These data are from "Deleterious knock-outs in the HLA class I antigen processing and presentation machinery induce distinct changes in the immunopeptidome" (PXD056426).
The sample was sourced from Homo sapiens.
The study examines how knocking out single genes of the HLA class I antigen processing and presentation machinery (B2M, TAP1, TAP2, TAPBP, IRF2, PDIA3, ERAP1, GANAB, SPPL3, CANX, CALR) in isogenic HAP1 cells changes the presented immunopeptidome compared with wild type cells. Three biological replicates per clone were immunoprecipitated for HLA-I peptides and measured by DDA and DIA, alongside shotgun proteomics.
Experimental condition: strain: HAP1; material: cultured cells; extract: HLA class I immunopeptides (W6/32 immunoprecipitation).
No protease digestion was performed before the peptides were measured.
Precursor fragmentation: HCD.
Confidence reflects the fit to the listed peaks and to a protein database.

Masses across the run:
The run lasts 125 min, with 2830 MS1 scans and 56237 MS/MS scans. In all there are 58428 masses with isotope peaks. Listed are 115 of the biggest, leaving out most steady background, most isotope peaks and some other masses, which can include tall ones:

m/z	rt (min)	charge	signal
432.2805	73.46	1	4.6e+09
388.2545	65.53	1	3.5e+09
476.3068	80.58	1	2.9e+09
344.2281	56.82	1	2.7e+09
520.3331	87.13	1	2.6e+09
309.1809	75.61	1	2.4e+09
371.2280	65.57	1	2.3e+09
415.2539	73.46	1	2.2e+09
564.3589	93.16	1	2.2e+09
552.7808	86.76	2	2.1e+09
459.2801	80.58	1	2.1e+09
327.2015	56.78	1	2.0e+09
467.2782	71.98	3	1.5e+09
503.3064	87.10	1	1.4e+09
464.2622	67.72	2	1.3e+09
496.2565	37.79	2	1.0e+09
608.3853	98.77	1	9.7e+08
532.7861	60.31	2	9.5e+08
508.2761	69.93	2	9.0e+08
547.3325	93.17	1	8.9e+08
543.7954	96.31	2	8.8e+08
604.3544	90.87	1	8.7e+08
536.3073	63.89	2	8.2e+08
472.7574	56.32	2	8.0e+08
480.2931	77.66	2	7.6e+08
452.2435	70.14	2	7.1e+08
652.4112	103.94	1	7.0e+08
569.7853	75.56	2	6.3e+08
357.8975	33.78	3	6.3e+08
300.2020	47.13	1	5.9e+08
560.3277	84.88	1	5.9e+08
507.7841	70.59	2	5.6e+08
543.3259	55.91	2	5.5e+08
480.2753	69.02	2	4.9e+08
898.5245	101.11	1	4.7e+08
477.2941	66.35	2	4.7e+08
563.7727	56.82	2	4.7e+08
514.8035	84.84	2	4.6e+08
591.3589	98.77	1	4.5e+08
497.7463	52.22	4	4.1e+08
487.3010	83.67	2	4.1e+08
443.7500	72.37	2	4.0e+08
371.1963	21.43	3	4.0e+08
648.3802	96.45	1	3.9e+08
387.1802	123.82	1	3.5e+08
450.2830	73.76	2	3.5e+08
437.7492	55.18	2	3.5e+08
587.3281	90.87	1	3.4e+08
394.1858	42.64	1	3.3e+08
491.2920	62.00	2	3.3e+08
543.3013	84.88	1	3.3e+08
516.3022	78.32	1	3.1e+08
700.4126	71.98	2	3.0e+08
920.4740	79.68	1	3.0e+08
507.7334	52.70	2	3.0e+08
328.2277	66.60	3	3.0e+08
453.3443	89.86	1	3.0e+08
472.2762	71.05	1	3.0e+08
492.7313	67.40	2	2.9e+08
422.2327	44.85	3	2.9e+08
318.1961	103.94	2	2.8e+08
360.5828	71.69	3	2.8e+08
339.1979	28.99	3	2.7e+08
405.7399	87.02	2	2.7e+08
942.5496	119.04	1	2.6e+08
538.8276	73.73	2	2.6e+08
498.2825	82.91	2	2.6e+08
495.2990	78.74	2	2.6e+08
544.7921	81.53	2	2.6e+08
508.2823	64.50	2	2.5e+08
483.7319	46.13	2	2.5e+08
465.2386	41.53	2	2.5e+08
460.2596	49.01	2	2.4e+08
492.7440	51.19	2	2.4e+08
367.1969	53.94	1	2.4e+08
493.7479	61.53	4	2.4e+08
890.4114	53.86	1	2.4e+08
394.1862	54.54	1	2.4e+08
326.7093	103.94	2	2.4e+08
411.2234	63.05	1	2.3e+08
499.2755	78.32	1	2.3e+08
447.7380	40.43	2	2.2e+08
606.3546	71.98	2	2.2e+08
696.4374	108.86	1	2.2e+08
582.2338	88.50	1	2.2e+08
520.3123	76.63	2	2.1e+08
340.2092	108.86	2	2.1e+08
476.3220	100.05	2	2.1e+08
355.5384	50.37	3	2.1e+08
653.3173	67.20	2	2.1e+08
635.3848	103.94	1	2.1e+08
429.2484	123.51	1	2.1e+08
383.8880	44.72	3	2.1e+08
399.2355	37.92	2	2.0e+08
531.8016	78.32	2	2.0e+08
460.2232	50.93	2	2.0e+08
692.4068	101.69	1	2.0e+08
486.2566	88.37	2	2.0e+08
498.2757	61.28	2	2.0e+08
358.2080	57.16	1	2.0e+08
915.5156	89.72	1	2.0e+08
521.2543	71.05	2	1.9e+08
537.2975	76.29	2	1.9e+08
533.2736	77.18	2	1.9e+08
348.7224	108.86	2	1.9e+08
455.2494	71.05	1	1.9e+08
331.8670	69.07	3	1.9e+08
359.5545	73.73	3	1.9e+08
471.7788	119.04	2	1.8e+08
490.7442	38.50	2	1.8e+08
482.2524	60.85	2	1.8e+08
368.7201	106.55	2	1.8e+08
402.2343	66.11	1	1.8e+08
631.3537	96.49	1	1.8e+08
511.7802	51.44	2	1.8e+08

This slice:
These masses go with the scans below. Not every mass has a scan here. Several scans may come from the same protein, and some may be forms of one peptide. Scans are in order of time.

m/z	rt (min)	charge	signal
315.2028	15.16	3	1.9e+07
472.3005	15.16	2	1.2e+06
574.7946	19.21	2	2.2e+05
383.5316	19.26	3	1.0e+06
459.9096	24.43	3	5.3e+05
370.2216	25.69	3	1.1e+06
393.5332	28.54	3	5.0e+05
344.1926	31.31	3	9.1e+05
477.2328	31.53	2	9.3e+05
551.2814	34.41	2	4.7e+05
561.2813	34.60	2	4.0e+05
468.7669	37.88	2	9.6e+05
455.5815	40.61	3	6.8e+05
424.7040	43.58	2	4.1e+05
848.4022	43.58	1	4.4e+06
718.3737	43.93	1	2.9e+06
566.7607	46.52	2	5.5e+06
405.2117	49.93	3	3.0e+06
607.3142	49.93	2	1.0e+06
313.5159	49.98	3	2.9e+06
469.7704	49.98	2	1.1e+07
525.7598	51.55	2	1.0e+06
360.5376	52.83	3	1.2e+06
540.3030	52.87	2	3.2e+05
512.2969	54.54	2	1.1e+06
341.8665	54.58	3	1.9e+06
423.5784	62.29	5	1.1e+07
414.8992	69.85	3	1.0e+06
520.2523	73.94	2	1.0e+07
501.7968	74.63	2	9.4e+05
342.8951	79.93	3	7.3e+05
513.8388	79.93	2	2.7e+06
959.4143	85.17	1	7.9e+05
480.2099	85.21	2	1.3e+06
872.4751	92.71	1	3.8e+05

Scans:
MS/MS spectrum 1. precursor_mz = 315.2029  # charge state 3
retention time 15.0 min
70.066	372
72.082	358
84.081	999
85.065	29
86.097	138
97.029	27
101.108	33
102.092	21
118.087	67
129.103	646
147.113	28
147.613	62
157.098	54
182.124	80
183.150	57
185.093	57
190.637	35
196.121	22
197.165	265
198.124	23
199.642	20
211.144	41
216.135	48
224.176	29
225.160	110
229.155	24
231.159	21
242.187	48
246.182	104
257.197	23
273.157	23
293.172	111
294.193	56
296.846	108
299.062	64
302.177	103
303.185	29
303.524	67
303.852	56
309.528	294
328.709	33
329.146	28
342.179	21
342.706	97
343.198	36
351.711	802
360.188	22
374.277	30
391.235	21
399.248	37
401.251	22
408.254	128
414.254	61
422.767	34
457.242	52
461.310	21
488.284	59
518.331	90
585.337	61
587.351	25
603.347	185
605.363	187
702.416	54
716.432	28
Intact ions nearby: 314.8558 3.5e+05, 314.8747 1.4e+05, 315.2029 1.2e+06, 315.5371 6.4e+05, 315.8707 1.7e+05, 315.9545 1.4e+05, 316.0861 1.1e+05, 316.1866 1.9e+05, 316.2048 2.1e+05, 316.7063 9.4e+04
Matched peaks:
118.087 → y1
246.182 → y2
374.277 → y3
461.310 → y4
231.159 → y4^2
518.331 → y5
605.363 → y6
303.185 → y6^2
702.416 → y7
351.711 → y7^2
408.254 → y8^2
242.187 → b2
229.155 → y2-NH3
587.351 → y6-H2O
342.706 → y7-H2O^2
343.198 → y7-NH3^2
399.248 → y8-H2O^2
224.176 → b2-H2O
225.160 → b2-NH3
101.108 → a1
309.528 → p-NH3^3
157.098 → internal PS-CO
183.150 → internal LP-CO
185.093 → internal PS
198.124 → internal SK-H2O
211.144 → internal LP
216.135 → internal SK
257.197 → internal KK
273.157 → internal GSK
329.146 → internal PSGS
360.188 → internal SGSK
401.251 → internal GSKK
457.242 → internal PSGSK
585.337 → internal PSGSKK
70.066 → imm P
72.082 → imm V
84.081 → imm K-NH3
86.097 → imm L/I
Assignment: KLPSGSKKV
How sure: very strong

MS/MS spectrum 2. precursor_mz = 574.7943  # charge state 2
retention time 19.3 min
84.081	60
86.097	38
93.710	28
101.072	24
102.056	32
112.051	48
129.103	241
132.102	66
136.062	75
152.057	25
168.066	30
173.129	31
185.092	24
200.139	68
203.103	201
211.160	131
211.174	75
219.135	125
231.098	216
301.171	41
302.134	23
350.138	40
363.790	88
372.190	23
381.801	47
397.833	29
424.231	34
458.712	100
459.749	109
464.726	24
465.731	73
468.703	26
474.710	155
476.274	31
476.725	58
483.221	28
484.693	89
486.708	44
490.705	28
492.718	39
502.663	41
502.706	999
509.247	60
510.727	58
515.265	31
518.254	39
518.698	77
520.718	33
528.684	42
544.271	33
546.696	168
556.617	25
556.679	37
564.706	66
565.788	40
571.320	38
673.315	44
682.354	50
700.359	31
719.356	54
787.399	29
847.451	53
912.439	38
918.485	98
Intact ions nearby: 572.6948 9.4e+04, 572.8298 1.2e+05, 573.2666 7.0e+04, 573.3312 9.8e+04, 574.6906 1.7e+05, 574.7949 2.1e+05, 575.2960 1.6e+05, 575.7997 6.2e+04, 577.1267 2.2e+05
Matched peaks:
132.102 → y1
219.135 → y2
476.274 → y4
719.356 → y6
847.451 → y7
424.231 → y7^2
918.485 → y8
459.749 → y8^2
231.098 → b2
302.134 → b3
544.271 → b5
673.315 → b6
465.731 → b8^2
509.247 → b9^2
515.265 → y9-H2O^2
912.439 → b8-H2O
203.103 → a2
565.788 → p-H2O^2
372.190 → internal KNE
84.081 → imm K-NH3
86.097 → imm L/I
102.056 → imm E
Assignment: TEAKNEKESL
How sure: very strong

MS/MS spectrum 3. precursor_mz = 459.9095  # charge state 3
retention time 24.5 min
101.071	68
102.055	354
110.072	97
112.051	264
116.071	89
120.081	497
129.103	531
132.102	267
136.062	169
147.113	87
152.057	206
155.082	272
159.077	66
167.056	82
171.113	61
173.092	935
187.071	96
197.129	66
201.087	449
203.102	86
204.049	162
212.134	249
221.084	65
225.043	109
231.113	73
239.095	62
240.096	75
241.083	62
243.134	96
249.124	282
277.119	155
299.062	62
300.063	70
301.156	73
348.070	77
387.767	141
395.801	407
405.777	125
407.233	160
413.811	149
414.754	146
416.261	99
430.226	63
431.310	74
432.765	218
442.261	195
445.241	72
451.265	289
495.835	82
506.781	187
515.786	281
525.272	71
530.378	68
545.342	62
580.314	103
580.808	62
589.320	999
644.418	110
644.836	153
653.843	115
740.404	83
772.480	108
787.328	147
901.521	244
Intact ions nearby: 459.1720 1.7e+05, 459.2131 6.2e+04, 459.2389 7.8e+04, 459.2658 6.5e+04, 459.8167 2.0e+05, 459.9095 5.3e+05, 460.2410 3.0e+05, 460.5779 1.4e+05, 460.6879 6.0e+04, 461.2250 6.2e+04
Matched peaks:
147.113 → y1
431.310 → y3
530.378 → y4
644.418 → y5
772.480 → y6
901.521 → y7
451.265 → y7^2
515.786 → y8^2
589.320 → y9^2
653.843 → y10^2
201.087 → b2
129.103 → y1-H2O
442.261 → y7-H2O^2
506.781 → y8-H2O^2
580.314 → y9-H2O^2
580.808 → y9-NH3^2
644.836 → y10-H2O^2
173.092 → a2
249.124 → internal EF-CO
277.119 → internal EF
101.071 → imm Q
102.055 → imm E
120.081 → imm F
Assignment: AEFEEQNVRKK
How sure: very strong

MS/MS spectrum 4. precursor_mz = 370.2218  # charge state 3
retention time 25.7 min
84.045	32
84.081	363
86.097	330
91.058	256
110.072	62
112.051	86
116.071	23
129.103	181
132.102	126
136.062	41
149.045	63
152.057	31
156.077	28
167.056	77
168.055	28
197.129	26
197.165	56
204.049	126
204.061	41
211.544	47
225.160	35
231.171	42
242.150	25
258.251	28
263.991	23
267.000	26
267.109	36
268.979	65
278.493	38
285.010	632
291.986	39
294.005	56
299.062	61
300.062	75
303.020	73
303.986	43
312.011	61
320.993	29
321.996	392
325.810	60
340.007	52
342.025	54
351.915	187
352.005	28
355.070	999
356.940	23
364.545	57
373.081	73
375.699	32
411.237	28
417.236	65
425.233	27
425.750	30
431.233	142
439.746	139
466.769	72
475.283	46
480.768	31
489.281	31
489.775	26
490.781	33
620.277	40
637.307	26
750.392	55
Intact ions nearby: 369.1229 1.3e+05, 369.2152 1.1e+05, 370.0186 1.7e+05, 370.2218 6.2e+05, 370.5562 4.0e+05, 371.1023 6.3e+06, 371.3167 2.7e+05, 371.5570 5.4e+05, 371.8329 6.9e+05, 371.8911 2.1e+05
Matched peaks:
132.102 → y1
231.171 → y2
490.781 → y8^2
439.746 → b7^2
489.281 → b8^2
425.233 → y7-H2O^2
225.160 → b2-NH3
431.233 → b7-NH3^2
480.768 → b8-NH3^2
364.545 → p-NH3^3
84.045 → imm E-H2O
84.081 → imm K-NH3
86.097 → imm L/I
110.072 → imm H
Assignment: KLQNKEHVI
How sure: strong

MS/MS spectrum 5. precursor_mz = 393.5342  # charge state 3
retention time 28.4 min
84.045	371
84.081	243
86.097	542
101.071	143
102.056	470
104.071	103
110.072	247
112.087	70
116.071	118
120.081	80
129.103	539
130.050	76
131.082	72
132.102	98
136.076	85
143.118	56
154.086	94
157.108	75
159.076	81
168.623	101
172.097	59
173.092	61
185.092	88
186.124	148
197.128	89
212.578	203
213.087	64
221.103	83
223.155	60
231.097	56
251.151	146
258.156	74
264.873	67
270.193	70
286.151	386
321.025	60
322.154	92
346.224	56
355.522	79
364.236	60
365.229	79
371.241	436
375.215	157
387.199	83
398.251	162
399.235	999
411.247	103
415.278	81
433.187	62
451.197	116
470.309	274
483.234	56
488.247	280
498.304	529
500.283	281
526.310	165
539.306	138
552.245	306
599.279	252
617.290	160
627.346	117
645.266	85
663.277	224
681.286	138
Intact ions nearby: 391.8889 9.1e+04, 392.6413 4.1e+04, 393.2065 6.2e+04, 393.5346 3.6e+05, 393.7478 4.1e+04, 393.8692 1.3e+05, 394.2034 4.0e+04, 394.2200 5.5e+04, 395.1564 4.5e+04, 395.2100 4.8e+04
Matched peaks:
322.154 → y2
451.197 → y3
552.245 → y4
681.286 → y5
286.151 → b2
399.235 → b3
498.304 → b4
627.346 → b5
387.199 → y3-CH4SO
433.187 → y3-H2O
488.247 → y4-CH4SO
617.290 → y5-CH4SO
663.277 → y5-H2O
258.156 → a2
371.241 → a3
470.309 → a4
84.045 → imm E-H2O
86.097 → imm L/I
102.056 → imm E
112.087 → imm R-NH3
Assignment: REIVETERM[Oxidation]
How sure: very strong
Looks chimeric with: RLQQLQHRV, charge 3, m/z 393.24; its peaks: b2 270.193, b3 398.251, y3 411.247, b4 526.310, y4 539.306

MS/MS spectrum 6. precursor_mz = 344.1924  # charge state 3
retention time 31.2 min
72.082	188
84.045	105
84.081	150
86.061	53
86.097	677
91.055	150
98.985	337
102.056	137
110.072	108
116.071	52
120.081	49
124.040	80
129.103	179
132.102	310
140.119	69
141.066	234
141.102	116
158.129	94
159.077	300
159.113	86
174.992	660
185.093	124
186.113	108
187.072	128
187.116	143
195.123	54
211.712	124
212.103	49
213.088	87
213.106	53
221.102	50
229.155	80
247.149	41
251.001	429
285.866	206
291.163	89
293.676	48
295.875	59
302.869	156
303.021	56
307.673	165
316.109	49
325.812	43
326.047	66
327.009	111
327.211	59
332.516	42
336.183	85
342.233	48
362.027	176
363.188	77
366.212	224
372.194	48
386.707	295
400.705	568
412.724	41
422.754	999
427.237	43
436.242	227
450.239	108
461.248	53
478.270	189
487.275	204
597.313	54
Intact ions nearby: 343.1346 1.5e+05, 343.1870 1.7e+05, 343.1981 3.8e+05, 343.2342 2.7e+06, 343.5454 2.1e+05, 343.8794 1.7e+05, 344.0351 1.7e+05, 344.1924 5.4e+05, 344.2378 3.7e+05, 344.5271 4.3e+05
Matched peaks:
132.102 → y1
422.754 → y7^2
487.275 → y8^2
187.072 → b2
336.183 → b6^2
400.705 → b7^2
450.239 → b8^2
478.270 → y8-H2O^2
159.077 → a2
72.082 → imm V
84.045 → imm E-H2O
86.097 → imm L/I
102.056 → imm E
Assignment: GEARTREVL
How sure: very strong

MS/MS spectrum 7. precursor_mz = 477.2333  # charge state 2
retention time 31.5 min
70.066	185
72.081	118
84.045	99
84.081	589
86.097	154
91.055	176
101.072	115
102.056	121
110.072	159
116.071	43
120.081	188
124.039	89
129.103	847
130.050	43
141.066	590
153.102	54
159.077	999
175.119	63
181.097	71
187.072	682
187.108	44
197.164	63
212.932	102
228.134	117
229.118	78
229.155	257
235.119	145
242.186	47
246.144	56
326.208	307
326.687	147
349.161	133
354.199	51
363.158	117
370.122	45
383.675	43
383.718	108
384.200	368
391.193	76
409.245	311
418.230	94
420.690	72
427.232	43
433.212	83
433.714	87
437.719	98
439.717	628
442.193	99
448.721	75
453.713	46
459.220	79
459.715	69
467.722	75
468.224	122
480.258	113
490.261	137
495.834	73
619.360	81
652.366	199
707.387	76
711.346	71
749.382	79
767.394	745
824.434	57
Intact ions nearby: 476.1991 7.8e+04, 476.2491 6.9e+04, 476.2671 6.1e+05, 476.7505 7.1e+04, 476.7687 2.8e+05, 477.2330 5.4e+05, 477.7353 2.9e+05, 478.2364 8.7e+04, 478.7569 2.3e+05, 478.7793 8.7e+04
Matched peaks: nothing assigned
Assignment: none found

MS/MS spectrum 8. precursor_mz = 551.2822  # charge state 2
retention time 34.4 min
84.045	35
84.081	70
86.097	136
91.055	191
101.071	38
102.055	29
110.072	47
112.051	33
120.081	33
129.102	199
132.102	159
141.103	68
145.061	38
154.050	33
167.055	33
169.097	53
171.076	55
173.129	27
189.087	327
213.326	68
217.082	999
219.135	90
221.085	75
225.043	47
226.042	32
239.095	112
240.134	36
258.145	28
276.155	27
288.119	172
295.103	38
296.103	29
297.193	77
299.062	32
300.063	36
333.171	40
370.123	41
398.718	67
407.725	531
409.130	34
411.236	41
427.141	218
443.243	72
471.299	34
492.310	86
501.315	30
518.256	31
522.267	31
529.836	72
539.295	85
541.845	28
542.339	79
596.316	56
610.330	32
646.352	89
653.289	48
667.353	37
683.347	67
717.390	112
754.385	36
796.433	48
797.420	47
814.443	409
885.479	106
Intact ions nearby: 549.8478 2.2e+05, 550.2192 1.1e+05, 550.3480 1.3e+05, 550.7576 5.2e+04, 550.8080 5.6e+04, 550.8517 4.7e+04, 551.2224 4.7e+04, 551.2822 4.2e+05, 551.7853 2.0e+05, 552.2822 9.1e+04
Matched peaks:
132.102 → y1
219.135 → y2
276.155 → y3
518.256 → y6
646.352 → y7
717.390 → y8
814.443 → y9
407.725 → y9^2
885.479 → y10
443.243 → y10^2
217.082 → b2
288.119 → b3
258.145 → y3-H2O
796.433 → y9-H2O
797.420 → y9-NH3
398.718 → y9-H2O^2
189.087 → a2
141.103 → internal AP-CO
145.061 → internal GS
169.097 → internal AP
240.134 → internal APA
297.193 → internal PAK
411.236 → internal PAKN
539.295 → internal PAKNGA
84.045 → imm E-H2O
84.081 → imm K-NH3
86.097 → imm L/I
102.055 → imm E
Assignment: SEAPAKNGAGSL
How sure: very strong

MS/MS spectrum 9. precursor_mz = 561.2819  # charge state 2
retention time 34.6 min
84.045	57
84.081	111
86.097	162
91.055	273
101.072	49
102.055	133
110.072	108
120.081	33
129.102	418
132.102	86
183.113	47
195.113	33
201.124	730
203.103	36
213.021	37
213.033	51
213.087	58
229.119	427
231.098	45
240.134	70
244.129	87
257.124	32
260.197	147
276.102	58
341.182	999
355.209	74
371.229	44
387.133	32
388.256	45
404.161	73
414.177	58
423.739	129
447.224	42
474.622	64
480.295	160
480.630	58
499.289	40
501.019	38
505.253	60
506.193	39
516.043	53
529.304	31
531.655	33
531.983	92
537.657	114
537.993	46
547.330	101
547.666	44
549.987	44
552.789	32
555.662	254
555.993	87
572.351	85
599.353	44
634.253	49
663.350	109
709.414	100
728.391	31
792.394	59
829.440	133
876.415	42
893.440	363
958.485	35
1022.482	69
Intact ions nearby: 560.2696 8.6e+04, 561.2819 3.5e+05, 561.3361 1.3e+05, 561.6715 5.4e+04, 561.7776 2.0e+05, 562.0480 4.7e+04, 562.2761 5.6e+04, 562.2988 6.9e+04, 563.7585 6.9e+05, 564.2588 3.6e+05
Matched peaks:
132.102 → y1
260.197 → y2
388.256 → y3
663.350 → y5
792.394 → y6
893.440 → y7
447.224 → y7^2
1022.482 → y8
229.119 → b2
371.229 → y3-NH3
499.289 → y4-NH3
599.353 → y5-CH4SO
728.391 → y6-CH4SO
829.440 → y7-CH4SO
876.415 → y7-NH3
958.485 → y8-CH4SO
201.124 → a2
404.161 → internal M[Oxidation]QQ
506.193 → internal TEM[Oxidation]Q
84.045 → imm E-H2O
84.081 → imm K-NH3
86.097 → imm L/I
101.072 → imm Q
102.055 → imm E
Assignment: VETEM[Oxidation]QQKL
How sure: very strong

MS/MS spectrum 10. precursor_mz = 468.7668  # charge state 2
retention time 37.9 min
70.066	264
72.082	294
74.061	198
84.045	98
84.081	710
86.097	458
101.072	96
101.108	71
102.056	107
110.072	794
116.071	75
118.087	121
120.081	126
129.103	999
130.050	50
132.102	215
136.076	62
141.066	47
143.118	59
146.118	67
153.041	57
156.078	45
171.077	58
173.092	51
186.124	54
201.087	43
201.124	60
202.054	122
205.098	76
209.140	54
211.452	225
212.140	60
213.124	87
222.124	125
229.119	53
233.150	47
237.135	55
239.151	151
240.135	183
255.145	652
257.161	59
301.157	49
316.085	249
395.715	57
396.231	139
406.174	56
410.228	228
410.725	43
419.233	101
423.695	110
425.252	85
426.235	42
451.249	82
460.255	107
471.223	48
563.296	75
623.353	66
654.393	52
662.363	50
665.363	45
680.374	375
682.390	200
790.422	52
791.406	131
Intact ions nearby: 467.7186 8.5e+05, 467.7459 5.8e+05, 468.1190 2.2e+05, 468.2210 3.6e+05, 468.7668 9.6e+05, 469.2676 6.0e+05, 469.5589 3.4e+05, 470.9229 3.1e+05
Matched peaks:
118.087 → y1
255.145 → y2
425.252 → y4
623.353 → y6
680.374 → y7
257.161 → b2
682.390 → b7
410.228 → b8^2
237.135 → y2-H2O
662.363 → y7-H2O
790.422 → y8-H2O
791.406 → y8-NH3
395.715 → y8-H2O^2
239.151 → b2-H2O
240.135 → b2-NH3
665.363 → b7-NH3
101.108 → a1
654.393 → a7
460.255 → p-NH3^2
70.066 → imm P
72.082 → imm V
74.061 → imm T
84.045 → imm Q-NH3
84.081 → imm K-NH3
86.097 → imm L/I
101.072 → imm Q
110.072 → imm H
Assignment: KQGPTGIHV
How sure: very strong

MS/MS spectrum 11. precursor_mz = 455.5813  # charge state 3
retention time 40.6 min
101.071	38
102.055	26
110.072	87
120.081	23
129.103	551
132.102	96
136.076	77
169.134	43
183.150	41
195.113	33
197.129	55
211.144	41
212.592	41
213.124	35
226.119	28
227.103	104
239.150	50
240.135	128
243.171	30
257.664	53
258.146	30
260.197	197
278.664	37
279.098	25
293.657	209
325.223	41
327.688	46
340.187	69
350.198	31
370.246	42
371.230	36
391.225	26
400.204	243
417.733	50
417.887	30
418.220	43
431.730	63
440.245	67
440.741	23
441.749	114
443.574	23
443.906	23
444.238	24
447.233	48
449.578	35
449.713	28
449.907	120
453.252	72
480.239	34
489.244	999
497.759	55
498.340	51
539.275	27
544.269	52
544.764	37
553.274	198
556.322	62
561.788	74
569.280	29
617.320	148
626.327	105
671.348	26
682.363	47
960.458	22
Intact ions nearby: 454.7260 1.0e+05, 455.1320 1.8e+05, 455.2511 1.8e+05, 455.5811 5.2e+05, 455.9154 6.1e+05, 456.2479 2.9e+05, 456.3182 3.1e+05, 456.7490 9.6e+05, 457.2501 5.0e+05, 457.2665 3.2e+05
Matched peaks:
132.102 → y1
260.197 → y2
293.657 → b5^2
350.198 → b6^2
431.730 → b7^2
489.244 → b8^2
553.274 → b9^2
617.320 → b10^2
243.171 → y2-NH3
370.246 → y3-H2O
371.230 → y3-NH3
569.280 → b5-NH3
682.363 → b6-NH3
960.458 → b8-NH3
480.239 → b8-H2O^2
544.269 → b9-H2O^2
544.764 → b9-NH3^2
449.578 → p-H2O^3
449.907 → p-NH3^3
279.098 → internal YD
101.071 → imm Q
136.076 → imm Y
Assignment: GTRRDIYDQKL
How sure: very strong

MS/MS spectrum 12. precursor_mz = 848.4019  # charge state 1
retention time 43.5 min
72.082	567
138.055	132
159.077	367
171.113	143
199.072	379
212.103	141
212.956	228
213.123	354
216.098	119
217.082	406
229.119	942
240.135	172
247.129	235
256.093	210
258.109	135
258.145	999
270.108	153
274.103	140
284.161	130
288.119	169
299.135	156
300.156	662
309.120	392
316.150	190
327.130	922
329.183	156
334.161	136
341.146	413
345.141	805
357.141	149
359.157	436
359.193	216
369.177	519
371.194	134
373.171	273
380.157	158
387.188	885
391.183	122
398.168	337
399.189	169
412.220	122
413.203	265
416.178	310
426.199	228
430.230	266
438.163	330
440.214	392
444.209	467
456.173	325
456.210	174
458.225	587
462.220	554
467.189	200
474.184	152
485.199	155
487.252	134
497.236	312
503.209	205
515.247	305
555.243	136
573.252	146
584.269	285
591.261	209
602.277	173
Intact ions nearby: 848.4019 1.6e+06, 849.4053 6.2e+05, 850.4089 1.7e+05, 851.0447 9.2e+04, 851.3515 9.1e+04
Matched peaks:
247.129 → y2
334.161 → y3
391.183 → y4
462.220 → y5
591.261 → y6
159.077 → b2
258.145 → b3
387.188 → b4
458.225 → b5
515.247 → b6
602.277 → b7
229.119 → y2-H2O
316.150 → y3-H2O
373.171 → y4-H2O
444.209 → y5-H2O
573.252 → y6-H2O
369.177 → b4-H2O
440.214 → b5-H2O
497.236 → b6-H2O
584.269 → b7-H2O
359.193 → a4
430.230 → a5
487.252 → a6
216.098 → internal AGS
256.093 → internal GSE-H2O
258.109 → internal EAG
274.103 → internal GSE
300.156 → internal AVE
345.141 → internal EAGS
371.194 → internal AVEA
72.082 → imm V
Assignment: SAVEAGSEV
How sure: very strong

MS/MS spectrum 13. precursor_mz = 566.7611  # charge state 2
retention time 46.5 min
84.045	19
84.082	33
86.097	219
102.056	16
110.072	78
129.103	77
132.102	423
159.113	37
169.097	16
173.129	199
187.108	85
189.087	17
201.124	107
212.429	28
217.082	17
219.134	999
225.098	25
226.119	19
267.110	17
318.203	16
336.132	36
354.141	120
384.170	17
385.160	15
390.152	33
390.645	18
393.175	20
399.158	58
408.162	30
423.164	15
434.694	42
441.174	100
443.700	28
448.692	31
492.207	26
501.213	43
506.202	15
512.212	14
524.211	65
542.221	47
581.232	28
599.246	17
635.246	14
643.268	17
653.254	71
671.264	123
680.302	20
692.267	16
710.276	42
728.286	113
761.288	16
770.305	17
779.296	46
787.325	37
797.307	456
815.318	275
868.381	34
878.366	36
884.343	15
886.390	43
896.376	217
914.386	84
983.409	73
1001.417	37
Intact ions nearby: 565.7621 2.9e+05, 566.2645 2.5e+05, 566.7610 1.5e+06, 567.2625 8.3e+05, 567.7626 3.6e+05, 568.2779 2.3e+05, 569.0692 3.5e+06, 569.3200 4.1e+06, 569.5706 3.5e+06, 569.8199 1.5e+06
Matched peaks:
132.102 → y1
219.134 → y2
318.203 → y3
217.082 → b2
354.141 → b3
441.174 → b4
542.221 → b5
671.264 → b6
336.132 → b6^2
728.286 → b7
815.318 → b8
408.162 → b8^2
914.386 → b9
1001.417 → b10
501.213 → b10^2
201.124 → y2-H2O
423.164 → b4-H2O
524.211 → b5-H2O
653.254 → b6-H2O
710.276 → b7-H2O
797.307 → b8-H2O
399.158 → b8-H2O^2
896.376 → b9-H2O
448.692 → b9-H2O^2
983.409 → b10-H2O
492.207 → b10-H2O^2
189.087 → a2
643.268 → a6
787.325 → a8
886.390 → a9
159.113 → internal SV-CO
169.097 → internal SV-H2O
187.108 → internal SV
225.098 → internal HS
267.110 → internal EH
84.045 → imm E-H2O
86.097 → imm L/I
102.056 → imm E
110.072 → imm H
Assignment: SEHSTEGSVSL
How sure: very strong

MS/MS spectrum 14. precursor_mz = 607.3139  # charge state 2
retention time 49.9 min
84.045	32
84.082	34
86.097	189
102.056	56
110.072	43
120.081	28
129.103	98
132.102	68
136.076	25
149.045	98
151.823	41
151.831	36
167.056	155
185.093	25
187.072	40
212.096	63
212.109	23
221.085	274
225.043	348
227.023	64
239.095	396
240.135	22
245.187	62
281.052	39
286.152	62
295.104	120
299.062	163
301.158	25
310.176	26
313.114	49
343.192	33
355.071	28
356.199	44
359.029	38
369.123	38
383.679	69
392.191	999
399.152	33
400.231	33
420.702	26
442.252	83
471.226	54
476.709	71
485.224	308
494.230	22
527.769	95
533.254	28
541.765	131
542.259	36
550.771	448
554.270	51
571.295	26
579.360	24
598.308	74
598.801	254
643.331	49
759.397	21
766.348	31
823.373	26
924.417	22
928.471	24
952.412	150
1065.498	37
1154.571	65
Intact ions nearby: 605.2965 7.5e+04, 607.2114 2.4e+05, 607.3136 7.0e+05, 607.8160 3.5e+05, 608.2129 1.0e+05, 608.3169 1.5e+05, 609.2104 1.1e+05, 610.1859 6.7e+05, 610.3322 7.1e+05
Matched peaks:
132.102 → y1
245.187 → y2
643.331 → y6
928.471 → y8
286.152 → b2
442.252 → b3
571.295 → b4
392.191 → b6^2
420.702 → b7^2
485.224 → b8^2
541.765 → b9^2
554.270 → b4-NH3
766.348 → b6-NH3
383.679 → b6-NH3^2
823.373 → b7-NH3
952.412 → b8-NH3
476.709 → b8-NH3^2
1065.498 → b9-NH3
533.254 → b9-NH3^2
598.308 → p-H2O^2
598.801 → p-NH3^2
187.072 → internal GE
399.152 → internal EPDG
84.045 → imm E-H2O
86.097 → imm L/I
102.056 → imm E
Assignment: REREPDGELL
How sure: very strong

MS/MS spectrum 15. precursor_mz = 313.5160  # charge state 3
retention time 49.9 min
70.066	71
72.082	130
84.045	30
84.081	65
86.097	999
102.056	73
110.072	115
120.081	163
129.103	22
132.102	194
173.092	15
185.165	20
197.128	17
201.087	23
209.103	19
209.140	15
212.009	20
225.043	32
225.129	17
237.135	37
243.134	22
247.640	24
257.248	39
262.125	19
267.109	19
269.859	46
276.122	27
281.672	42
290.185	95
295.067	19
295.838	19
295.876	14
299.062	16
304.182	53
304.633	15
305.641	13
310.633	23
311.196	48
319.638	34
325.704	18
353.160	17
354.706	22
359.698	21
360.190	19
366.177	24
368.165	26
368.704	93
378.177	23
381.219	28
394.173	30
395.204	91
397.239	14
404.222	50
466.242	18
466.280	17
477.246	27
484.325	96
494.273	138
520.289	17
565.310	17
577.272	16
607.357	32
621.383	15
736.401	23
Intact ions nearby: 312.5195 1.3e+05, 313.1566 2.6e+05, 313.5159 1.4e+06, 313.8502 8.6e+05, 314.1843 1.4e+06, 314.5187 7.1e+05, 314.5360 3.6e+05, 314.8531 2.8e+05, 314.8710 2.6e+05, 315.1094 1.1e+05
Matched peaks:
132.102 → y1
395.204 → b3
494.273 → b4
247.640 → b4^2
607.357 → b5
304.182 → b5^2
736.401 → b6
368.704 → b6^2
404.222 → b7^2
378.177 → b3-NH3
477.246 → b4-NH3
359.698 → b6-H2O^2
360.190 → b6-NH3^2
466.280 → a4
173.092 → internal EA-CO
201.087 → internal EA
209.140 → internal HV-CO
237.135 → internal HV
243.134 → internal IE
267.109 → internal EH
366.177 → internal EHV
72.082 → imm V
84.045 → imm E-H2O
84.081 → imm K-NH3
86.097 → imm L/I
102.056 → imm E
110.072 → imm H
Assignment: KEHVIEAL
How sure: very strong

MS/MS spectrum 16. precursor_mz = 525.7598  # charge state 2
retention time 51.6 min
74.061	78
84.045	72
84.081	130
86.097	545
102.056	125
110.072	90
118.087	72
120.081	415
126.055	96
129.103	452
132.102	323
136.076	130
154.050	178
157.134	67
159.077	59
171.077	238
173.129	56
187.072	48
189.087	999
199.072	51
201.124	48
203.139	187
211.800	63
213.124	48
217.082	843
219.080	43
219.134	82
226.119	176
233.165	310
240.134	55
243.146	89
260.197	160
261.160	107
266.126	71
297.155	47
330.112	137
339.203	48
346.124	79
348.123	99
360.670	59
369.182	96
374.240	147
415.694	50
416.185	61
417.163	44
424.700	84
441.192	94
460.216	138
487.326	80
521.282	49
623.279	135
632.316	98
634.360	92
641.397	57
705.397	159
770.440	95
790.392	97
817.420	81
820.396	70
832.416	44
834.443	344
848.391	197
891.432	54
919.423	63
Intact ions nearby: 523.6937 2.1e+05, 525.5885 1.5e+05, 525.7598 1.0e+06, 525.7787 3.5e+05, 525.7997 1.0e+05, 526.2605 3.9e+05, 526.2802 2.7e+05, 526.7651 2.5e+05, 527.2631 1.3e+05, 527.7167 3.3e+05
Matched peaks:
132.102 → y1
260.197 → y2
374.240 → y3
487.326 → y4
634.360 → y5
705.397 → y6
834.443 → y7
217.082 → b2
346.124 → b3
417.163 → b4
919.423 → b8
460.216 → b8^2
641.397 → y6-CH4SO
770.440 → y7-CH4SO
817.420 → y7-NH3
199.072 → b2-H2O
189.087 → a2
219.080 → internal AM[Oxidation]
243.146 → internal NK
330.112 → internal EAM[Oxidation]-H2O
348.123 → internal EAM[Oxidation]
84.045 → imm E-H2O
84.081 → imm K-NH3
86.097 → imm L/I
102.056 → imm E
Assignment: SEEAM[Oxidation]INKL
How sure: very strong

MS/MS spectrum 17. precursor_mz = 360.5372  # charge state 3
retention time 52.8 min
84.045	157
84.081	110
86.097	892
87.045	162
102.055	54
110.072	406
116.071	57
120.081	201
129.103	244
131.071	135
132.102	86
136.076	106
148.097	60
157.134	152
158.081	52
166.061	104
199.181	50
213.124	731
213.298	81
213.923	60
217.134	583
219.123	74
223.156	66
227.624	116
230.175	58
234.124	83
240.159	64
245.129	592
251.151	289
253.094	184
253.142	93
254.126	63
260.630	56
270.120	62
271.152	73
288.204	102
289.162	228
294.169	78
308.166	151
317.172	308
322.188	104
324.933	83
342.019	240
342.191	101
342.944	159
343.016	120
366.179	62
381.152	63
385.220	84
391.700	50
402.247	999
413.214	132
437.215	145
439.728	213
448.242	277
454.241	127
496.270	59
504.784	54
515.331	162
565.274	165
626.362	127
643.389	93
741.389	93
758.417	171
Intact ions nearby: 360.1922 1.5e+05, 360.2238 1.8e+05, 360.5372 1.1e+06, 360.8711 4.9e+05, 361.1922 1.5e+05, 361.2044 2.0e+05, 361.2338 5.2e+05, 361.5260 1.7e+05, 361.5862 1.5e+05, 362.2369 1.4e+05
Matched peaks:
132.102 → y1
288.204 → y2
402.247 → y3
515.331 → y4
643.389 → y5
758.417 → y6
448.242 → y7^2
504.784 → y8^2
322.188 → b3
437.215 → b4
565.274 → b5
385.220 → y3-NH3
626.362 → y5-NH3
741.389 → y6-NH3
439.728 → y7-NH3^2
496.270 → y8-NH3^2
157.134 → a2
366.179 → internal LHD
381.152 → internal HDQ
84.045 → imm Q-NH3
86.097 → imm L/I
110.072 → imm H
Assignment: ALHDQLNRL
How sure: very strong

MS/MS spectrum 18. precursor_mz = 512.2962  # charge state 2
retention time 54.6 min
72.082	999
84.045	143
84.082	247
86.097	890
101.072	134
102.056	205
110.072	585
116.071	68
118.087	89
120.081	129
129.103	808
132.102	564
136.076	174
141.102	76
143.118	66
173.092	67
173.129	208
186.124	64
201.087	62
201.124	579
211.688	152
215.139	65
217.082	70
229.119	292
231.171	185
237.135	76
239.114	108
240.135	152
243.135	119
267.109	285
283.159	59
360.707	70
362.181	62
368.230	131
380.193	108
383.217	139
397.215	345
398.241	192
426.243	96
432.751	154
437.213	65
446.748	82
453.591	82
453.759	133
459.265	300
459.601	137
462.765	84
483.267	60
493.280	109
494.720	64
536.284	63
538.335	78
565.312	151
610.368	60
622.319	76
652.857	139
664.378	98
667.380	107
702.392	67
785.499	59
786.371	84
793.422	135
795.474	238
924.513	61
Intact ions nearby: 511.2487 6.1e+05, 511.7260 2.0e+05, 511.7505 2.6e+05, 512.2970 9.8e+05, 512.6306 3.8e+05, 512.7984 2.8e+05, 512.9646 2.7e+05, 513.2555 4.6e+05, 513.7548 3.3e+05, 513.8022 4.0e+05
Matched peaks:
132.102 → y1
231.171 → y2
368.230 → y3
538.335 → y5
667.380 → y6
795.474 → y7
398.241 → y7^2
924.513 → y8
462.765 → y8^2
229.119 → b2
793.422 → b7
397.215 → b7^2
446.748 → b8^2
453.759 → y8-H2O^2
201.124 → a2
237.135 → internal HV
437.213 → internal EGIH
72.082 → imm V
84.045 → imm E-H2O
84.082 → imm K-NH3
86.097 → imm L/I
102.056 → imm E
110.072 → imm H
Assignment: VEKEGIHVL
How sure: very strong

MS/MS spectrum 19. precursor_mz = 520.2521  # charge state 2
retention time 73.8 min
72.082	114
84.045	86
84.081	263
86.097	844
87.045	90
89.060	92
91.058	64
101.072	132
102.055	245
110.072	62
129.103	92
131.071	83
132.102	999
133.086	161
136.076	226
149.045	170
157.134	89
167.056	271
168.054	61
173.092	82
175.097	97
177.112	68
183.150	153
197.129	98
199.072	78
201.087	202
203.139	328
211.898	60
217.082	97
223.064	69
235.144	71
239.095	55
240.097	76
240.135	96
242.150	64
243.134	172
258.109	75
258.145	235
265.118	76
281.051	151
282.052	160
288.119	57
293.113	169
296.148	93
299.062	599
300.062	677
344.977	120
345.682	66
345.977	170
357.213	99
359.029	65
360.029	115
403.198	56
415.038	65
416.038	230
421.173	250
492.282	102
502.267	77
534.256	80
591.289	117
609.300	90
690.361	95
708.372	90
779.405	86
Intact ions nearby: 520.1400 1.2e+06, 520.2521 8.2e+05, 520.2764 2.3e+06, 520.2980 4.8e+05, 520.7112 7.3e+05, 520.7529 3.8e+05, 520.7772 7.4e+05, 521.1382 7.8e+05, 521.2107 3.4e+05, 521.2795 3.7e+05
Matched peaks:
132.102 → y1
203.139 → y2
293.113 → b2
421.173 → b3
534.256 → b4
265.118 → a2
288.119 → internal SEA
84.045 → imm E-H2O
86.097 → imm L/I
101.072 → imm Q
102.055 → imm E
136.076 → imm Y
Assignment: YEQLSSEAL
How sure: very strong

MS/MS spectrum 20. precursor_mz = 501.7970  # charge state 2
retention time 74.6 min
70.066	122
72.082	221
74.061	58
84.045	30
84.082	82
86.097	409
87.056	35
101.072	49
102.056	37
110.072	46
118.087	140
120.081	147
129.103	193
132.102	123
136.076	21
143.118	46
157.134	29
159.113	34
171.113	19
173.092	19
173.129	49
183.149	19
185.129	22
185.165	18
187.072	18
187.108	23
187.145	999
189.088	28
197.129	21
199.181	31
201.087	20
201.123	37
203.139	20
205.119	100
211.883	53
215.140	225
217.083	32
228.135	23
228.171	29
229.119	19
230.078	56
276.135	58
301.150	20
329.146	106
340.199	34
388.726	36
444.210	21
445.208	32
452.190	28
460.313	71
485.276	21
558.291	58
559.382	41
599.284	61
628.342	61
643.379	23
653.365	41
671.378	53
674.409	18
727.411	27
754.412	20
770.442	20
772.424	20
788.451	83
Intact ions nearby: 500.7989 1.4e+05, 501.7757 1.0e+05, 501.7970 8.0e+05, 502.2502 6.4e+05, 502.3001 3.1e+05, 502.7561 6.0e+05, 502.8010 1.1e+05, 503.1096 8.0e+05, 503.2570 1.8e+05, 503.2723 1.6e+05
Matched peaks:
118.087 → y1
460.313 → y4
559.382 → y5
674.409 → y6
788.451 → y7
215.140 → b2
444.210 → b4
671.378 → b6
772.424 → b7
770.442 → y7-H2O
197.129 → b2-H2O
653.365 → b6-H2O
754.412 → b7-H2O
74.061 → a1
187.145 → a2
643.379 → a6
228.135 → internal LN
228.171 → internal VK
230.078 → internal ND
329.146 → internal NDV
72.082 → imm V
84.082 → imm K-NH3
86.097 → imm L/I
87.056 → imm N
Assignment: TLNDVKTLV
How sure: very strong

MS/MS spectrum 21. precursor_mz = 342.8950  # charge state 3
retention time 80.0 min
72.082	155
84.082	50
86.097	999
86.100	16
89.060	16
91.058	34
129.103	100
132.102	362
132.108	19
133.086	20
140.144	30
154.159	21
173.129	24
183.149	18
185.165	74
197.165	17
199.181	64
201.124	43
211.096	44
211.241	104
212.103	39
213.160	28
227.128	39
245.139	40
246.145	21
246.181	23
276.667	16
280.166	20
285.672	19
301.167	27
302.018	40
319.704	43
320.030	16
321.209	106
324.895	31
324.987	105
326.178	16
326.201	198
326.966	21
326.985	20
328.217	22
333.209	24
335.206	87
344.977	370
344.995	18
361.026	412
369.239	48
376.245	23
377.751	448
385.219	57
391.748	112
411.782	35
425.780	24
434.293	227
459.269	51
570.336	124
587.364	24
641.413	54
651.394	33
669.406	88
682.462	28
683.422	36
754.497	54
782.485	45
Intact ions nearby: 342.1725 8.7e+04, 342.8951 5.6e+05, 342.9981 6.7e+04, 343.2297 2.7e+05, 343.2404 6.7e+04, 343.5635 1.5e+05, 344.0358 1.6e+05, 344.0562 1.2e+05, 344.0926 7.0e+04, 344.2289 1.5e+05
Matched peaks:
132.102 → y1
385.219 → b3
570.336 → b5
285.672 → b5^2
669.406 → b6
335.206 → b6^2
782.485 → b7
391.748 → b7^2
276.667 → b5-H2O^2
651.394 → b6-H2O
326.201 → b6-H2O^2
641.413 → a6
754.497 → a7
185.165 → internal VI-CO
213.160 → internal VI
72.082 → imm V
84.082 → imm K-NH3
86.097 → imm L/I
Assignment: RLDGKVIIL
How sure: strong

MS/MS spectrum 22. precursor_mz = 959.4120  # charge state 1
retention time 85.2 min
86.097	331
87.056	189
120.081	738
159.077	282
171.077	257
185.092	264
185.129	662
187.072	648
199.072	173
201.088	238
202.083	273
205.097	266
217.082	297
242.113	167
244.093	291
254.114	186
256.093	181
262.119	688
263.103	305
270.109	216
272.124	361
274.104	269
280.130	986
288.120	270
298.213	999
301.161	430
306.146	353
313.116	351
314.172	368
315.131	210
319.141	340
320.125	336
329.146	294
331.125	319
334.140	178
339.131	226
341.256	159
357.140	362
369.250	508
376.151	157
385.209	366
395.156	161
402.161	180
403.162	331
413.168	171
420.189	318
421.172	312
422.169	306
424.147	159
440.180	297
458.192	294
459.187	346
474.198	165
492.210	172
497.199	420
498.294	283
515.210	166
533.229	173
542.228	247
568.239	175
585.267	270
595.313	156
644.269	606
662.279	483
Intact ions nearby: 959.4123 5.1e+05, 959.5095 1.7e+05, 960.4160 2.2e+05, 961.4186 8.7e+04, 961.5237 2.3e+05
Matched peaks:
280.130 → y2
585.267 → y5
187.072 → b2
274.104 → b3
262.119 → y2-H2O
568.239 → y5-NH3
357.140 → b4-H2O
458.192 → b5-H2O
515.210 → b6-H2O
662.279 → b7-H2O
159.077 → a2
306.146 → internal TGF
319.141 → internal GFN
420.189 → internal TGFN
87.056 → imm N
120.081 → imm F
Assignment: GESTTGFNF
How sure: very strong

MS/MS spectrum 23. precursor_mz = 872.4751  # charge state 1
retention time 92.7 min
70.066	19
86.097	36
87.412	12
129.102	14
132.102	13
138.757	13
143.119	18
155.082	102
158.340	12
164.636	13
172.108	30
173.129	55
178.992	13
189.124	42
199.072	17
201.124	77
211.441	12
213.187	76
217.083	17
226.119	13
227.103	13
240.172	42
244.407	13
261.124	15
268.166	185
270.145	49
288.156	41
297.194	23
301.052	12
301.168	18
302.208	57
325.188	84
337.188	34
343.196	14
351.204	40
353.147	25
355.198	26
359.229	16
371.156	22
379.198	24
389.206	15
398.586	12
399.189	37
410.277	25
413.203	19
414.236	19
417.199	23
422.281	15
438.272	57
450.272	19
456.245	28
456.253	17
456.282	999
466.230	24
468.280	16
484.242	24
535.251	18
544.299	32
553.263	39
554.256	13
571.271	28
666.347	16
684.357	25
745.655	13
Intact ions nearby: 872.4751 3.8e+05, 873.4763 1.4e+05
Matched peaks:
132.102 → y1
189.124 → y2
302.208 → y3
359.229 → y4
456.282 → y5
201.124 → b2
288.156 → b3
417.199 → b4
571.271 → b6
684.357 → b7
399.189 → b4-H2O
553.263 → b6-H2O
666.347 → b7-H2O
173.129 → a2
389.206 → a4
155.082 → internal PG
199.072 → internal SE-H2O
217.083 → internal SE
227.103 → internal EP
268.166 → internal PGL
325.188 → internal PGLG
371.156 → internal SEPG
70.066 → imm P
86.097 → imm L/I
Assignment: SISEPGLGL
How sure: very strong

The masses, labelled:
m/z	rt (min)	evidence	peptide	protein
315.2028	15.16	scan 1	KLPSGSKKV	RPL8
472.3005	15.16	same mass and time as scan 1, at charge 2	KLPSGSKKV	RPL8
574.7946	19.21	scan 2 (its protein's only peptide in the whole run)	TEAKNEKESL	CHD6 (rests on one peptide)
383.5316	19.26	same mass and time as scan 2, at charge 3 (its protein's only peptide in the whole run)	TEAKNEKESL	CHD6 (rests on one peptide)
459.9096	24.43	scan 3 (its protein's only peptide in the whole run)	AEFEEQNVRKK	CGGBP1 (rests on one peptide)
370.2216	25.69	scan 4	KLQNKEHVI	RPL10
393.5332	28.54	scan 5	REIVETERM[Oxidation]	PLEKHG3
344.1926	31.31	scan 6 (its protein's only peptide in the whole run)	GEARTREVL	SBNO2 (rests on one peptide)
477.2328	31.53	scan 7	not assigned	-
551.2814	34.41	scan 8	SEAPAKNGAGSL	PLEKHG3
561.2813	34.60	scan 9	VETEM[Oxidation]QQKL	GOLGB1
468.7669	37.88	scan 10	KQGPTGIHV	TFCP2
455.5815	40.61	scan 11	GTRRDIYDQKL	CNN3
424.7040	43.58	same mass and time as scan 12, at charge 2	SAVEAGSEV	NASP
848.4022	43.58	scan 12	SAVEAGSEV	NASP
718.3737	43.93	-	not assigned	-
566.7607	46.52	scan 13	SEHSTEGSVSL	LARP4
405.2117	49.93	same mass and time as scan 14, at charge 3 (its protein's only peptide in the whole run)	REREPDGELL	OTUD7B (rests on one peptide)
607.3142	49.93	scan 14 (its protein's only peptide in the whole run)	REREPDGELL	OTUD7B (rests on one peptide)
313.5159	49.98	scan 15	KEHVIEAL	RPL10
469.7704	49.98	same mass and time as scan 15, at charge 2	KEHVIEAL	RPL10
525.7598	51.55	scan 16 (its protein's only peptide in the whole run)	SEEAM[Oxidation]INKL	CUL2 (rests on one peptide)
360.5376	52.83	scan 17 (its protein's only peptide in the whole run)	ALHDQLNRL	SNAPC5 (rests on one peptide)
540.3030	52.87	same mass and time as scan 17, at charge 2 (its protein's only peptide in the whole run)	ALHDQLNRL	SNAPC5 (rests on one peptide)
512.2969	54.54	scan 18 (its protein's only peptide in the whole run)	VEKEGIHVL	PTP4A1 (or a close relative) (rests on one peptide)
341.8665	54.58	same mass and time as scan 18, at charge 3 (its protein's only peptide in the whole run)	VEKEGIHVL	PTP4A1 (or a close relative) (rests on one peptide)
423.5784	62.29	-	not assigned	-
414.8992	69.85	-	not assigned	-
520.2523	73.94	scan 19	YEQLSSEAL	RPL10 (or a close relative)
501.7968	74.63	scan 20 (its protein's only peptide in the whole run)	TLNDVKTLV	MCU (rests on one peptide)
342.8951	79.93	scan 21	RLDGKVIIL	BDH2
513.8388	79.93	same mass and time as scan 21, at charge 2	RLDGKVIIL	BDH2
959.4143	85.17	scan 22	GESTTGFNF	RANBP2
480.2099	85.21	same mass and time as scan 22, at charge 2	GESTTGFNF	RANBP2
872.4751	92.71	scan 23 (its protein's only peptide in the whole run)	SISEPGLGL	POLR3H (rests on one peptide)

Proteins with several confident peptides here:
- Scans 4, 15 and 19: 3 peptides of Large ribosomal subunit protein uL16 (RPL10, P27635). These scans cover residues 57-65 and 141-152 of its 214 residues. 1 of the peptides could also come from a close relative.
- Scans 5 and 8: 2 peptides of Pleckstrin homology domain-containing family G member 3 (PLEKHG3, A1L390). These scans cover residues 42-53 and 99-107 of its 1219 residues.